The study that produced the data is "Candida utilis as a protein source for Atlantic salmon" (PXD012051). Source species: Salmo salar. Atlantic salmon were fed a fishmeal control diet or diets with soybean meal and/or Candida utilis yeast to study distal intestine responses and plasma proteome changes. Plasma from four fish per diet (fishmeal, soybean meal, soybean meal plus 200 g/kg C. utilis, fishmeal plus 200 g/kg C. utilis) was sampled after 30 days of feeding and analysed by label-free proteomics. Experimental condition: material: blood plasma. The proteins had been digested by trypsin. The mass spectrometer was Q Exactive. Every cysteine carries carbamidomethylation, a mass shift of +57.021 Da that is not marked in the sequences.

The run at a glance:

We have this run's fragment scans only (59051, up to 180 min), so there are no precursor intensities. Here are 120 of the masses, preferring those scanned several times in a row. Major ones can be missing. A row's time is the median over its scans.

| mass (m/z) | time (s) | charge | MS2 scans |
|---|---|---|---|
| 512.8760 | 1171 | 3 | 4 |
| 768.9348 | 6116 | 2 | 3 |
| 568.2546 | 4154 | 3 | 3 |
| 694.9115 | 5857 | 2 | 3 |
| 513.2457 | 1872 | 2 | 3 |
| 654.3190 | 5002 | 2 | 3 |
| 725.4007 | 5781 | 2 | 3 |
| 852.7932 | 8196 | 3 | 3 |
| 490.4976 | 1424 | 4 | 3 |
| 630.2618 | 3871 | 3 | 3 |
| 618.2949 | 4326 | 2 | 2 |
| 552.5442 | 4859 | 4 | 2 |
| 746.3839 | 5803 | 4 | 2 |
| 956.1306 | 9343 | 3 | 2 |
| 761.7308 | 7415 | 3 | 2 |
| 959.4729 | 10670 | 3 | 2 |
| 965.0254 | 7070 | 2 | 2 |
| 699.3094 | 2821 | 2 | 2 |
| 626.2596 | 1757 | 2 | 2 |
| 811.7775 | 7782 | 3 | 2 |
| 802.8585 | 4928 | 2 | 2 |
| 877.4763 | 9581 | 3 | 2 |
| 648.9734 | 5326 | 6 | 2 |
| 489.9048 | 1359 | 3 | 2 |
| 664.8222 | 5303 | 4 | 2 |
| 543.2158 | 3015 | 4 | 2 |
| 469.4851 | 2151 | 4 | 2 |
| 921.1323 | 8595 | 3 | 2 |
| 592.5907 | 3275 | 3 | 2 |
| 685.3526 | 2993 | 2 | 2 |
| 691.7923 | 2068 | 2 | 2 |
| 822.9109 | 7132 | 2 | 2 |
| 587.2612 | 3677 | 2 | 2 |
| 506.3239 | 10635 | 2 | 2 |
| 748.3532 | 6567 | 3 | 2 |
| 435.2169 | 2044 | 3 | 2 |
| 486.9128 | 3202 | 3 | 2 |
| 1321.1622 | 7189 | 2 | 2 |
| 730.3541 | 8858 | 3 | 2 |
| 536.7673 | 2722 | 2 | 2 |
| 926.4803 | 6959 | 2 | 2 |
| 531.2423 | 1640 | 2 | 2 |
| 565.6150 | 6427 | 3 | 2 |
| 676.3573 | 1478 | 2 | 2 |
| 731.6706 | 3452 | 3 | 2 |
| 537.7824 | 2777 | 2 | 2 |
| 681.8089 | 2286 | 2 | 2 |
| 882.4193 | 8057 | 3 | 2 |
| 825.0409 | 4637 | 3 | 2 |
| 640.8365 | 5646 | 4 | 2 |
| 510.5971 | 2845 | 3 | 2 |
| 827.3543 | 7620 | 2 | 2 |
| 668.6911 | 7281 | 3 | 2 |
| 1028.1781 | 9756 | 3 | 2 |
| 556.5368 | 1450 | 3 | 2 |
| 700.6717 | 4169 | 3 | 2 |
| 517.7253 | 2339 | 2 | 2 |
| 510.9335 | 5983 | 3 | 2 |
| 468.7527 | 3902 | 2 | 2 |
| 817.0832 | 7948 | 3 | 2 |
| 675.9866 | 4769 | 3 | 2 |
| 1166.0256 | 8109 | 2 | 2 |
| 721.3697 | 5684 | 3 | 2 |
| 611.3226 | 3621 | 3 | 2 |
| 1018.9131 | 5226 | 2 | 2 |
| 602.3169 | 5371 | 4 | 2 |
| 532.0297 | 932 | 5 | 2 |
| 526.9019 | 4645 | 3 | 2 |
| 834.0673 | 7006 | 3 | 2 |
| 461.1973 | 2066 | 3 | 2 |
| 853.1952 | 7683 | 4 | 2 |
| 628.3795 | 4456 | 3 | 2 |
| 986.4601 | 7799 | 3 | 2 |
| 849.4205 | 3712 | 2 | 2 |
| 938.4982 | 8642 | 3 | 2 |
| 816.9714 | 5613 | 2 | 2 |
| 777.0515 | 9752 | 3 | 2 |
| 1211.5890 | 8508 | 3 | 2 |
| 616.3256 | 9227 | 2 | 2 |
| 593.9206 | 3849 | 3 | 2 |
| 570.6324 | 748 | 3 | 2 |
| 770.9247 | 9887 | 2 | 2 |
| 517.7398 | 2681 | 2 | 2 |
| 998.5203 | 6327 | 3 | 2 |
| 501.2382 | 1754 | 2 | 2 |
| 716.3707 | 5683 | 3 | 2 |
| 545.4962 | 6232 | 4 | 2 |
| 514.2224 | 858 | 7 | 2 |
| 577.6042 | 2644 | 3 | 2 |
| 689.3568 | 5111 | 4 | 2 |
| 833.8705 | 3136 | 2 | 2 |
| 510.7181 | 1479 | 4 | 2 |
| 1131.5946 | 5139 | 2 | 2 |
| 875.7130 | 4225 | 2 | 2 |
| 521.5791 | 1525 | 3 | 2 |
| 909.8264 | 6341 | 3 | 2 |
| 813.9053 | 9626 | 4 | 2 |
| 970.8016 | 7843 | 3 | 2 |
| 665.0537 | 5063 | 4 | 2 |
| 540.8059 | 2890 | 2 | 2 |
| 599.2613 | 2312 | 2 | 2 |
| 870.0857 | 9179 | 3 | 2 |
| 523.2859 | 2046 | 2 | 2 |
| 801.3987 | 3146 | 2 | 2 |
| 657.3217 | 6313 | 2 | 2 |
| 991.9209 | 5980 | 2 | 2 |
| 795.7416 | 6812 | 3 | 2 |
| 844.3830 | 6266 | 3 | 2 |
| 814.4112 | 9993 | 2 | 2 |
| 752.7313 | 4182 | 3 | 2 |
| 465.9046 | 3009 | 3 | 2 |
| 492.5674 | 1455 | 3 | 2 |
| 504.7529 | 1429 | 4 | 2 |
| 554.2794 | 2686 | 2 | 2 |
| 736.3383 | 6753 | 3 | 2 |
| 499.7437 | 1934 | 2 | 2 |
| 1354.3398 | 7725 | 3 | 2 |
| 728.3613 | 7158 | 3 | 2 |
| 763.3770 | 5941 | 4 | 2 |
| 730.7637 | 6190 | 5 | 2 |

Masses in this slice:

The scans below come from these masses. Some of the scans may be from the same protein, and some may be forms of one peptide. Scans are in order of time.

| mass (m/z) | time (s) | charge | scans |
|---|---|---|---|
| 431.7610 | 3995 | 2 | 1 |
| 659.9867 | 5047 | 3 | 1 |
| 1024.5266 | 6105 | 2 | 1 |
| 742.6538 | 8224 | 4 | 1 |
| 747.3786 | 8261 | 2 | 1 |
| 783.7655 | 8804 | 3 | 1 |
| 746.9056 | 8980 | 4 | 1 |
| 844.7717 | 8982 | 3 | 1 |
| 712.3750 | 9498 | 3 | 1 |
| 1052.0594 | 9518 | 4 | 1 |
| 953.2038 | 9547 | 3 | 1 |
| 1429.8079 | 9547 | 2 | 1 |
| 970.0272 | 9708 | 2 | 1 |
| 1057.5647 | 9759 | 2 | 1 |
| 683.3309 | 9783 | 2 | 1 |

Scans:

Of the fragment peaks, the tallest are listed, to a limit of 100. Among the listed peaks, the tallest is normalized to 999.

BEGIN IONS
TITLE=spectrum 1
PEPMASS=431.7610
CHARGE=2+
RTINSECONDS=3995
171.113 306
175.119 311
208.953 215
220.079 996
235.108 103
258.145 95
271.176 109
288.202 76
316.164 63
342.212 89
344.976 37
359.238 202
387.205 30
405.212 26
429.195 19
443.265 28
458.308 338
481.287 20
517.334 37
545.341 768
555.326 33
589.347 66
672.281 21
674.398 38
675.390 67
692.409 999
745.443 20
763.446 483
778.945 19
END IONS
Candidate: VAFSVALR (prob. 0.99)
From: Complement C1q-like protein 2 (LOC106563105, A0A1S3KZ01)
Assignments: 171.11 b2, 175.12 y1, 235.11 internal FS, 258.15 internal SVA, 271.18 y2-NH3, 288.20 y2, 342.21 y3-NH3, 359.24 y3, 387.21 b4-H2O, 405.21 b4, 458.31 y4, 545.34 y5, 674.40 y6-H2O, 692.41 y6, 763.45 y7

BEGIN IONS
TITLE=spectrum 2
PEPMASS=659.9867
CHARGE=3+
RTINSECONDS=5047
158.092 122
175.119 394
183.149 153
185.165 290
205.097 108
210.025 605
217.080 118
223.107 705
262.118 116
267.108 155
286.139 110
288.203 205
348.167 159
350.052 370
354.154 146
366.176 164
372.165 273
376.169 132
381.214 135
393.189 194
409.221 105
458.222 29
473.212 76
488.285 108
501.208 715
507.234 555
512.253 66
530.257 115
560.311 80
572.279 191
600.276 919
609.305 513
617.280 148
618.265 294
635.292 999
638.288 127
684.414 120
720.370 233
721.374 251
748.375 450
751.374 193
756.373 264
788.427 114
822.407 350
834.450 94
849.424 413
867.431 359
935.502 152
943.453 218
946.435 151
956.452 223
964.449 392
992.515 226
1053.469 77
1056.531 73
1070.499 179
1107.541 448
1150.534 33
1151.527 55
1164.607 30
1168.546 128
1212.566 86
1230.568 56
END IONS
Candidate: AYHEVPLGFDTLQNSMR (prob. 0.99)
From: Apolipoprotein B-100 (apoba, A0A1S3SQ44)
Assignments: 158.09 y1-NH3, 175.12 y1, 205.10 internal GF, 217.08 internal DT, 267.11 internal HE, 354.15 b3-H2O, 366.18 y6-NH3++, 372.17 b3, 393.19 y3, 458.22 internal DTLQ, 473.21 a4, 501.21 b4, 507.23 y4, 530.26 internal PLGFD, 572.28 a5, 600.28 b5, 617.28 y5-H2O, 618.27 y5-NH3, 635.29 y5, 748.38 y6, 849.42 y7, 867.43 b8, 946.44 y8-H2O, 964.45 y8, 1150.53 y10-H2O, 1168.55 y10, 1212.57 b11-H2O, 1230.57 b11

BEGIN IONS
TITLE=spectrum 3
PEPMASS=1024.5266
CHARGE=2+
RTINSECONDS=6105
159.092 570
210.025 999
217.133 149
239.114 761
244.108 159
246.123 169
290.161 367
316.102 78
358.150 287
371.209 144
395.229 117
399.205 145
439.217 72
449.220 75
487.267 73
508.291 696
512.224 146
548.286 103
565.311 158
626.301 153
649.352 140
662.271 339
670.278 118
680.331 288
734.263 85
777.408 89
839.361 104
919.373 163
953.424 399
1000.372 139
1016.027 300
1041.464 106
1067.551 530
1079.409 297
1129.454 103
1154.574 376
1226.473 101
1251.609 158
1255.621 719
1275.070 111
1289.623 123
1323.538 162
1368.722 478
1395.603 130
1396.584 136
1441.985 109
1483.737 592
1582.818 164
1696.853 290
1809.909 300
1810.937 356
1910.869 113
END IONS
Candidate: HTLNVDITSPTFVDVSFR (prob. 0.99)
From: Apolipoprotein B-100 (apoba, A0A1S3SQ44)
Assignments: 239.11 b2, 449.22 b4-NH3, 508.29 y4, 548.29 b5-NH3, 565.31 b5, 680.33 b6, 1016.03 p-NH3++, 1067.55 y9, 1154.57 y10, 1255.62 y11, 1368.72 y12, 1483.74 y13, 1582.82 y14, 1696.85 y15, 1809.91 y16

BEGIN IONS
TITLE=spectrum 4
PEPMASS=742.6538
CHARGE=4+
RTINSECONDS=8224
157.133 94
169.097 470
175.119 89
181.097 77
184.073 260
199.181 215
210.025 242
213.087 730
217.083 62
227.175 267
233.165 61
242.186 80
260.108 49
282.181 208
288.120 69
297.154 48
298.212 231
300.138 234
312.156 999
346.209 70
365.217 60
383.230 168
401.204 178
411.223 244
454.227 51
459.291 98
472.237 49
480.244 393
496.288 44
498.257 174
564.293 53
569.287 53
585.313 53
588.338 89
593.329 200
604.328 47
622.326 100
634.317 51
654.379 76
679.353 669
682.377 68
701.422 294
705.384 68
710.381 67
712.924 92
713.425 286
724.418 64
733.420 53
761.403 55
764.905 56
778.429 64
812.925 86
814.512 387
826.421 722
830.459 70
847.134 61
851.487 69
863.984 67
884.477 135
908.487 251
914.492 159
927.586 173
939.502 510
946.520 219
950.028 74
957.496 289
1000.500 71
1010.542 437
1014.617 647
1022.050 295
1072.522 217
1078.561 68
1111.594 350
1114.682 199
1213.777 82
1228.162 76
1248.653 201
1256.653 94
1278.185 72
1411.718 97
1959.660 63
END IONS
Candidate: MPAITDALLKFINKYHTAIFGFSVNR (prob. 0.90)
From: Apolipoprotein B-100 (apoba, A0A1S3SQ44)
Assignments: 175.12 y1, 282.18 internal PAI, 288.12 internal TDA, 298.21 internal ALL, 300.14 b3, 383.23 internal PAIT, 401.20 internal AITD, 498.26 internal PAITD, 604.33 y5-H2O, 622.33 y5, 679.35 y6, 761.40 y13-H2O++, 826.42 y7, 851.49 b15-H2O++, 908.49 b9-H2O, 939.50 y8, 957.50 y16++, 1010.54 y9, 1111.59 y10, 1248.65 y11, 1278.19 y22++, 1411.72 y12

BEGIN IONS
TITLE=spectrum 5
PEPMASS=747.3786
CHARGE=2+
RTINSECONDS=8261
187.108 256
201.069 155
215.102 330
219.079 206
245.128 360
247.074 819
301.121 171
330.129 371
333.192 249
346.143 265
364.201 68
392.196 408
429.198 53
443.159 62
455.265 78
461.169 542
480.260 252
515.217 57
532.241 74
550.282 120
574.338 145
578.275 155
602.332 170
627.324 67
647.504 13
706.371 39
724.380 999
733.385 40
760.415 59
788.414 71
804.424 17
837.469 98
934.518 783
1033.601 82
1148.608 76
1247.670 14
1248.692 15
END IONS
Candidate: MDVDVPLPFFWK (prob. 0.99)
From: Apolipoprotein B-100 (apoba, A0A1S3SQ44)
Assignments: 187.11 internal DV-CO, 215.10 internal DV, 219.08 a2, 245.13 internal PF, 247.07 b2, 330.13 internal DVD, 333.19 y2, 346.14 b3, 392.20 internal PFF, 429.20 internal DVDV, 443.16 b4-H2O, 455.27 internal PLPF, 461.17 b4, 480.26 y3, 578.28 internal PFFW, 602.33 internal PLPFF, 627.32 y4, 724.38 y5, 788.41 internal PLPFFW, 837.47 y6, 934.52 y7, 1148.61 y9, 1247.67 y10

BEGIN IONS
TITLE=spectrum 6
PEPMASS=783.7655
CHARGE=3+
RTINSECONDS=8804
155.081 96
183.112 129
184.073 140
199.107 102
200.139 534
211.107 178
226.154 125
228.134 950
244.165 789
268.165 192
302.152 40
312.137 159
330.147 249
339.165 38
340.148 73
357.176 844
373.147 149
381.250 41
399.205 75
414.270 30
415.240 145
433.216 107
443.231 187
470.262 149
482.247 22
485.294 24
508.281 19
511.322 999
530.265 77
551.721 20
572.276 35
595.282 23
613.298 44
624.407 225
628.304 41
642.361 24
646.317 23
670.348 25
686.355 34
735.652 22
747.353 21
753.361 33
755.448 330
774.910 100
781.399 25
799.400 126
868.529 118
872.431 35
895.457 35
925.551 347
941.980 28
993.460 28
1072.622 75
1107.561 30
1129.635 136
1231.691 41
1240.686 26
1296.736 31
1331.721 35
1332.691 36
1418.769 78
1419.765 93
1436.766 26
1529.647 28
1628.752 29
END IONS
Candidate: NLEIPTM(+15.99)ISTTGFGIMLPGLPK isolated at M+3 (prob. 0.85)
From: Apolipoprotein B-100 (apoba, A0A1S3SQ44)
Assignments: 155.08 internal PG, 199.11 internal PT, 200.14 a2, 211.11 b2-NH3, 226.15 y2-H2O, 228.13 b2, 244.17 y2, 268.17 internal LPG, 302.15 internal GIM, 339.17 b3-H2O, 340.15 b3-NH3, 357.18 b3, 381.25 internal LPGL, 399.21 internal MLPG, 414.27 y4, 415.24 internal GIML, 470.26 b4, 511.32 y5, 624.41 y6, 755.45 y7, 868.53 y8, 925.55 y9, 1072.62 y10, 1129.64 y11, 1418.77 y14, 1419.77 y14 M+1

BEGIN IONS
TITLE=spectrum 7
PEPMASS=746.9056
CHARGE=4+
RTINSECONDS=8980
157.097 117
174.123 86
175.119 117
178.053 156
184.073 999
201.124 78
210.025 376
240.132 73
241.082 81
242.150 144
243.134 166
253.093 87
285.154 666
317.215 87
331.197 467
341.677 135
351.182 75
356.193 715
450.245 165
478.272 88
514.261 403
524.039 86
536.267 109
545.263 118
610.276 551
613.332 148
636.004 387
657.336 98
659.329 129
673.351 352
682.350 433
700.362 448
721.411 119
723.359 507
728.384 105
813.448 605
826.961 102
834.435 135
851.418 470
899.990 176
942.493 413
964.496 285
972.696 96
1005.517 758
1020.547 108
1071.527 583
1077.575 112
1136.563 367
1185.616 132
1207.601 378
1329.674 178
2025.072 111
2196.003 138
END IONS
Candidate: RLEDVSLEELIQKVHDLLQLCFQR isolated at M+3 (prob. 0.95)
From: Apolipoprotein B-100 (apoba, A0A1S3SQ44)
Assignments: 175.12 y1, 201.12 internal SL, 242.15 internal IQ, 243.13 internal LE, 253.09 internal HD, 341.68 b6-H2O++, 450.25 y3, 514.26 b4, 536.27 b9++, 610.28 y4, 613.33 b5, 682.35 b6-H2O, 700.36 b6, 723.36 y5, 813.45 b7, 826.96 b14++, 834.44 y13-NH3++, 851.42 y6, 942.49 b8, 964.50 y7, 1020.55 y16++, 1071.53 b9, 1077.58 y8, 1329.67 y10

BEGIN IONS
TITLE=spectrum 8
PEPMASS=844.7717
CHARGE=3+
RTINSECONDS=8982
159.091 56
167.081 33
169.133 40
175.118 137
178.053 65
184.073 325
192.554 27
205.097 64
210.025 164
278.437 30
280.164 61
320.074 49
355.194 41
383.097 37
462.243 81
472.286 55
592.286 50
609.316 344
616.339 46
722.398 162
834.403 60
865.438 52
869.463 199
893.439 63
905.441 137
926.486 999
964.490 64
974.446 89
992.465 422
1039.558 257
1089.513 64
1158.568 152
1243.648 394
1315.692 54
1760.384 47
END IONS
Candidate: KDGITTSMASPSIGFLGFLFTWR (prob. 0.99)
From: Apolipoprotein B-100 (apoba, A0A1S3SQ44)
Assignments: 159.09 immonium W, 175.12 y1, 205.10 internal GF, 355.19 internal PSIG, 462.24 y3, 592.29 y4-NH3, 609.32 y4, 616.34 b6, 722.40 y5, 834.40 b8, 869.46 y6, 905.44 b9, 926.49 y7, 974.45 b10-H2O, 992.47 b10, 1039.56 y8, 1089.51 b11, 1243.65 y10

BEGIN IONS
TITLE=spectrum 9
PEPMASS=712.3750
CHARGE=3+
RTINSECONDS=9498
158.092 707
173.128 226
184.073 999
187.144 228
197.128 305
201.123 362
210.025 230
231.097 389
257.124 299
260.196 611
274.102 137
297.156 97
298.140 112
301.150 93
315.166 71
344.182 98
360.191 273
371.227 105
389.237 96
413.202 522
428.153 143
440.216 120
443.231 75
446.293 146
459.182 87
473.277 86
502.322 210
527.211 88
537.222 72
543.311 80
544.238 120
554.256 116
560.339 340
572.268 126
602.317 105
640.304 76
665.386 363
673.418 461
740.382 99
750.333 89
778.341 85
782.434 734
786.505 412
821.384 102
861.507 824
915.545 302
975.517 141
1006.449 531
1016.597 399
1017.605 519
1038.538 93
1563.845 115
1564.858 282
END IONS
Candidate: NAADSIPSIDITELLNSVLK, carrying a sodium ion in place of a proton (+21.982 Da) at an undetermined site (prob. 0.90)
From: Apolipoprotein B-100 (apoba, A0A1S3SQ44)
Assignments: 158.09 a2, 173.13 internal SI-CO, 201.12 internal SI, 231.10 internal TE, 257.12 b3, 260.20 y2, 274.10 internal ADS, 297.16 internal LNS-H2O, 301.15 internal NSV, 315.17 internal LNS, 344.18 internal ITE, 413.20 internal DSIP, 446.29 y4, 459.18 b5, 543.31 y5-NH3, 554.26 b6-H2O, 560.34 y5, 572.27 b6, 673.42 y6, 782.43 y14++, 786.51 y7, 915.55 y8, 975.52 y18++, 1006.45 b10, 1016.60 y9, 1563.85 y14

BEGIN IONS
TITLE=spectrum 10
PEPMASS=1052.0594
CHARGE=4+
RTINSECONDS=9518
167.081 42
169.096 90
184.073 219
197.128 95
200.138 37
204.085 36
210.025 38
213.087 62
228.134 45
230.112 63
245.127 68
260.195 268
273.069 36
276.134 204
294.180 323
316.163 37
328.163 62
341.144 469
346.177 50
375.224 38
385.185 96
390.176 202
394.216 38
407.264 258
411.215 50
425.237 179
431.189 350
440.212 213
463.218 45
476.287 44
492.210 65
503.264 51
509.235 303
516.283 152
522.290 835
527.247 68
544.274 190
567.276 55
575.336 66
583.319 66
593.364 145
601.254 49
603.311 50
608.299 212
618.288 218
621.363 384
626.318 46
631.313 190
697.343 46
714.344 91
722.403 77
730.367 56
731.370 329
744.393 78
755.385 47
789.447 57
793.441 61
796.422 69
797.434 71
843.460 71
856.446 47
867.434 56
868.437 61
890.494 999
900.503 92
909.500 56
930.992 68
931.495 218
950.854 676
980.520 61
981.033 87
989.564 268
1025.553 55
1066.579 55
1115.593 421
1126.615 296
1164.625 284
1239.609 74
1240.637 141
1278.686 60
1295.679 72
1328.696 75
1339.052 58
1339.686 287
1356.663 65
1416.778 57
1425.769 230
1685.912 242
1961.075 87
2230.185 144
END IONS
Candidate: FQNIDLPDQVSVPPVIDVPAFDLPFTTLHVPAFSIDLK (prob. 0.90)
From: Apolipoprotein B-100 (apoba, A0A1S3SQ44)
Assignments: 260.20 y2, 276.13 b2, 294.18 internal VPP, 316.16 internal PAF, 328.16 internal PFT-H2O, 341.14 internal PDQ, 346.18 internal PFT, 375.22 y3, 390.18 b3, 407.26 internal PPVI, 425.24 internal PVID, 431.19 internal PAFD, 440.21 internal PDQV, 463.22 internal FSID, 503.26 b4, 516.28 internal PAFSI, 522.29 internal PPVID, 527.25 internal PDQVS, 544.27 internal PAFDL, 575.34 y5, 601.25 b5-NH3, 618.29 b5, 714.34 b6-NH3, 722.40 y6, 731.37 b6, 793.44 y7, 843.46 y15++, 890.49 y8, 989.56 y9, 1066.58 y19++, 1126.62 y10, 1164.63 y21++, 1239.61 b11-H2O, 1278.69 y23++, 1356.66 b12, 1416.78 y26-NH3++, 1685.91 y15

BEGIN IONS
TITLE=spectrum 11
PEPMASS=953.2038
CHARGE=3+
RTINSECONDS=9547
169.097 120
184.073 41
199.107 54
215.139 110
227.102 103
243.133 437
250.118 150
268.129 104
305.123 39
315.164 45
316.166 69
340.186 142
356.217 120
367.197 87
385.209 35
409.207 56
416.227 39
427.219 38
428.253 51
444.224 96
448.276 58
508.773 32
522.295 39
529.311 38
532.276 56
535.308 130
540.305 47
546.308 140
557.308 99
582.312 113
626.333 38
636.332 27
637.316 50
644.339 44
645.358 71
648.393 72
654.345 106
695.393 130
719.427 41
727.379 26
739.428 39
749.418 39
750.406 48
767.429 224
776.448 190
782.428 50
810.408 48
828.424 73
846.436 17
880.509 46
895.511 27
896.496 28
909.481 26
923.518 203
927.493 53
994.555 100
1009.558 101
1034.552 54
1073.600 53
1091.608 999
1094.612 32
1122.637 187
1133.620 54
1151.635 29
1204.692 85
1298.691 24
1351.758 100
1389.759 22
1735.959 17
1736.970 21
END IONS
Candidate: IEIPEISLNLPTSVFIPAFGALSTTVK (prob. 0.99)
From: Apolipoprotein B-100 (apoba, A0A1S3SQ44)
Assignments: 169.10 internal PA, 199.11 internal PT, 215.14 a2, 227.10 internal PE, 243.13 b2, 315.16 internal SLN, 316.17 internal PAF, 340.19 internal EIP, 356.22 b3, 385.21 internal PTSV, 427.22 internal PEIS, 428.25 internal ISLN, 444.22 internal PAFGA, 448.28 y4, 532.28 internal PTSVF, 535.31 y5, 540.31 internal PEISL, 546.31 y11++, 557.31 internal PAFGAL, 582.31 b5, 645.36 internal PTSVFI, 648.39 y6, 654.35 internal PEISLN, 695.39 b6, 719.43 y7, 776.45 y8, 782.43 b7, 895.51 b8, 923.52 y9, 994.56 y10, 1009.56 b9, 1073.60 y11-H2O, 1091.61 y11, 1122.64 b10, 1204.69 y12, 1351.76 y13, 1389.76 b13-H2O, 1735.96 y17, 1736.97 y17 M+1

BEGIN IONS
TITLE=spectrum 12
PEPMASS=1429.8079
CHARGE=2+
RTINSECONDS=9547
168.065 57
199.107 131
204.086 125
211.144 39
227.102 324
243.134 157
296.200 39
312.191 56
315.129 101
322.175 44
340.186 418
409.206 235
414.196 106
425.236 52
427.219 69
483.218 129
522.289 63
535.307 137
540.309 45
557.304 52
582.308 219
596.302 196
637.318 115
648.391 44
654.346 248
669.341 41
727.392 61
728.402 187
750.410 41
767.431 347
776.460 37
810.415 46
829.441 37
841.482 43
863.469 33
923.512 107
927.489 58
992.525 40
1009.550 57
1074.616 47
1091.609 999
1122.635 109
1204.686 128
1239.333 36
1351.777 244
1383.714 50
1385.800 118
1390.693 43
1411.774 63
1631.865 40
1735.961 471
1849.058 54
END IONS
Candidate: IEIPEISLNLPTSVFIPAFGALSTTVK isolated at M+1 (prob. 0.90)
From: Apolipoprotein B-100 (apoba, A0A1S3SQ44)
Assignments: 199.11 internal PT, 211.14 internal IP, 227.10 internal PE, 243.13 b2, 312.19 internal LPT, 322.18 internal EIP-H2O, 340.19 internal EIP, 427.22 internal PEIS, 535.31 y5, 557.30 internal PAFGAL, 582.31 b5, 648.39 y6, 654.35 internal PEISLN, 776.46 y8, 923.51 y9, 992.53 b9-NH3, 1009.55 b9, 1091.61 y11, 1122.64 b10, 1204.69 y12, 1351.78 y13, 1735.96 y17, 1849.06 y18

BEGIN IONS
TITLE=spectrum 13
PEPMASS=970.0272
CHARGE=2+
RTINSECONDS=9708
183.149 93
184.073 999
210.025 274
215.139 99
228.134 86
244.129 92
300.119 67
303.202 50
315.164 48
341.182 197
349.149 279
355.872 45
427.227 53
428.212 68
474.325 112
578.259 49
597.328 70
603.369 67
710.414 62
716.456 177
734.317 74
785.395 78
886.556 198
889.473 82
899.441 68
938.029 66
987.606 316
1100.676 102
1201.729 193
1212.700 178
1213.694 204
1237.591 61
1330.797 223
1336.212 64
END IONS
Candidate: FSNLM(+15.99)ETITGIIETLIK (prob. 0.99)
From: Apolipoprotein B-100 (apoba, A0A1S3SQ44)
Assignments: 315.16 internal SNL, 349.15 b3, 474.33 y4, 603.37 y5, 716.46 y6, 886.56 y8, 938.03 p-CH4SO++, 987.61 y9, 1100.68 y10, 1201.73 y11, 1330.80 y12

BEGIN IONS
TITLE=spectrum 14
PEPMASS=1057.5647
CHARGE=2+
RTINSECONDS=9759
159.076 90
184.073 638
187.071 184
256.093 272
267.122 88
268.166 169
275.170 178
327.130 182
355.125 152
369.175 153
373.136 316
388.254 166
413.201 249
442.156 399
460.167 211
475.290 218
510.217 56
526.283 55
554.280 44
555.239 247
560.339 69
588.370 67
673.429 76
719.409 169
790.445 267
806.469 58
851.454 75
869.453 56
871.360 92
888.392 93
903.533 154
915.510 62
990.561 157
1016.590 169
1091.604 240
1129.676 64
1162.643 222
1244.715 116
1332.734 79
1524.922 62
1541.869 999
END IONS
Relative to scan 9, this peptide measures about 20.99 Da lighter. Recurring here: scan 9's y5, y6 and y9.
Candidate: N(+0.98)AADSIPSIDITELLNSVLK (prob. 0.90)
From: Apolipoprotein B-100 (apoba, A0A1S3SQ44)
Assignments: 159.08 a2, 187.07 b2, 355.13 b4-H2O, 373.14 b4, 413.20 internal DSIP, 442.16 b5-H2O, 460.17 b5, 526.28 internal PSIDI, 555.24 b6-H2O, 560.34 y5, 673.43 y6, 1016.59 y9, 1129.68 y10, 1244.72 y11, 1541.87 y14

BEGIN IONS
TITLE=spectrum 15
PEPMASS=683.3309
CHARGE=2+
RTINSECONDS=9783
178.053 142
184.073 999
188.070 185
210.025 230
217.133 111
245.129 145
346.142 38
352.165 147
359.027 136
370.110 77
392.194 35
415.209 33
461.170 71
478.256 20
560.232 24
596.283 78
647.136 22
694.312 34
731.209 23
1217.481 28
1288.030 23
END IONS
Relative to scan 5, the neutral mass is about 128.10 Da lighter. Shared peaks include that scan's b3 and b4. Shifted by that mass: scan 5's y3 to 352.17 (y2 here), y5 to 596.28 (y4 here).
Candidate: MDVDVPLPFFW (prob. 0.90)
From: Apolipoprotein B-100 (apoba, A0A1S3SQ44)
Assignments: 346.14 b3, 352.17 y2, 461.17 b4, 560.23 b5, 596.28 y4

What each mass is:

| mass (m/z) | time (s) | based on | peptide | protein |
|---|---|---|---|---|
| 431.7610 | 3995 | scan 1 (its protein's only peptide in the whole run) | VAFSVALR | Complement C1q-like protein 2 (A0A1S3KZ01) (rests on one peptide) |
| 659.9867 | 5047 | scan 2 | AYHEVPLGFDTLQNSMR | apoba |
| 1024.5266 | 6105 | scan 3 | HTLNVDITSPTFVDVSFR | apoba |
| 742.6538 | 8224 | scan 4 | MPAITDALLKFINKYHTAIFGFSVNR | apoba |
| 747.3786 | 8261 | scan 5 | MDVDVPLPFFWK | apoba |
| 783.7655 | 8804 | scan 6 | NLEIPTM(+15.99)ISTTGFGIMLPGLPK isolated at M+3 | apoba |
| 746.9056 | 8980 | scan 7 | RLEDVSLEELIQKVHDLLQLCFQR isolated at M+3 | apoba |
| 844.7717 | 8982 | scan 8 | KDGITTSMASPSIGFLGFLFTWR | apoba |
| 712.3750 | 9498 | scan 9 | NAADSIPSIDITELLNSVLK and a sodium ion in place of a proton (+21.982 Da), position not fixed by the fragments | apoba |
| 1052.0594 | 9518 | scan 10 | FQNIDLPDQVSVPPVIDVPAFDLPFTTLHVPAFSIDLK | apoba |
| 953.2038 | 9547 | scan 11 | IEIPEISLNLPTSVFIPAFGALSTTVK | apoba |
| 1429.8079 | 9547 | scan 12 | IEIPEISLNLPTSVFIPAFGALSTTVK isolated at M+1 | apoba |
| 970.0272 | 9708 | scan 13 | FSNLM(+15.99)ETITGIIETLIK | apoba |
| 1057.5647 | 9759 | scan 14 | N(+0.98)AADSIPSIDITELLNSVLK | apoba |
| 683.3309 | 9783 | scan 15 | MDVDVPLPFFW | apoba |

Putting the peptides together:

- Scans 2, 3, 4, 5, 6, 7, 8, 9, 10, 11, 12, 13, 14 and 15: 12 peptides of Apolipoprotein B-100 (apoba, A0A1S3SQ44). These scans cover residues 3699-3758, 3829-3855, 3948-3965, 3970-3992, 4050-4075, 4091-4107, 4112-4131, 4171-4187, 4226-4249 and 4347-4358 of its 4369 residues.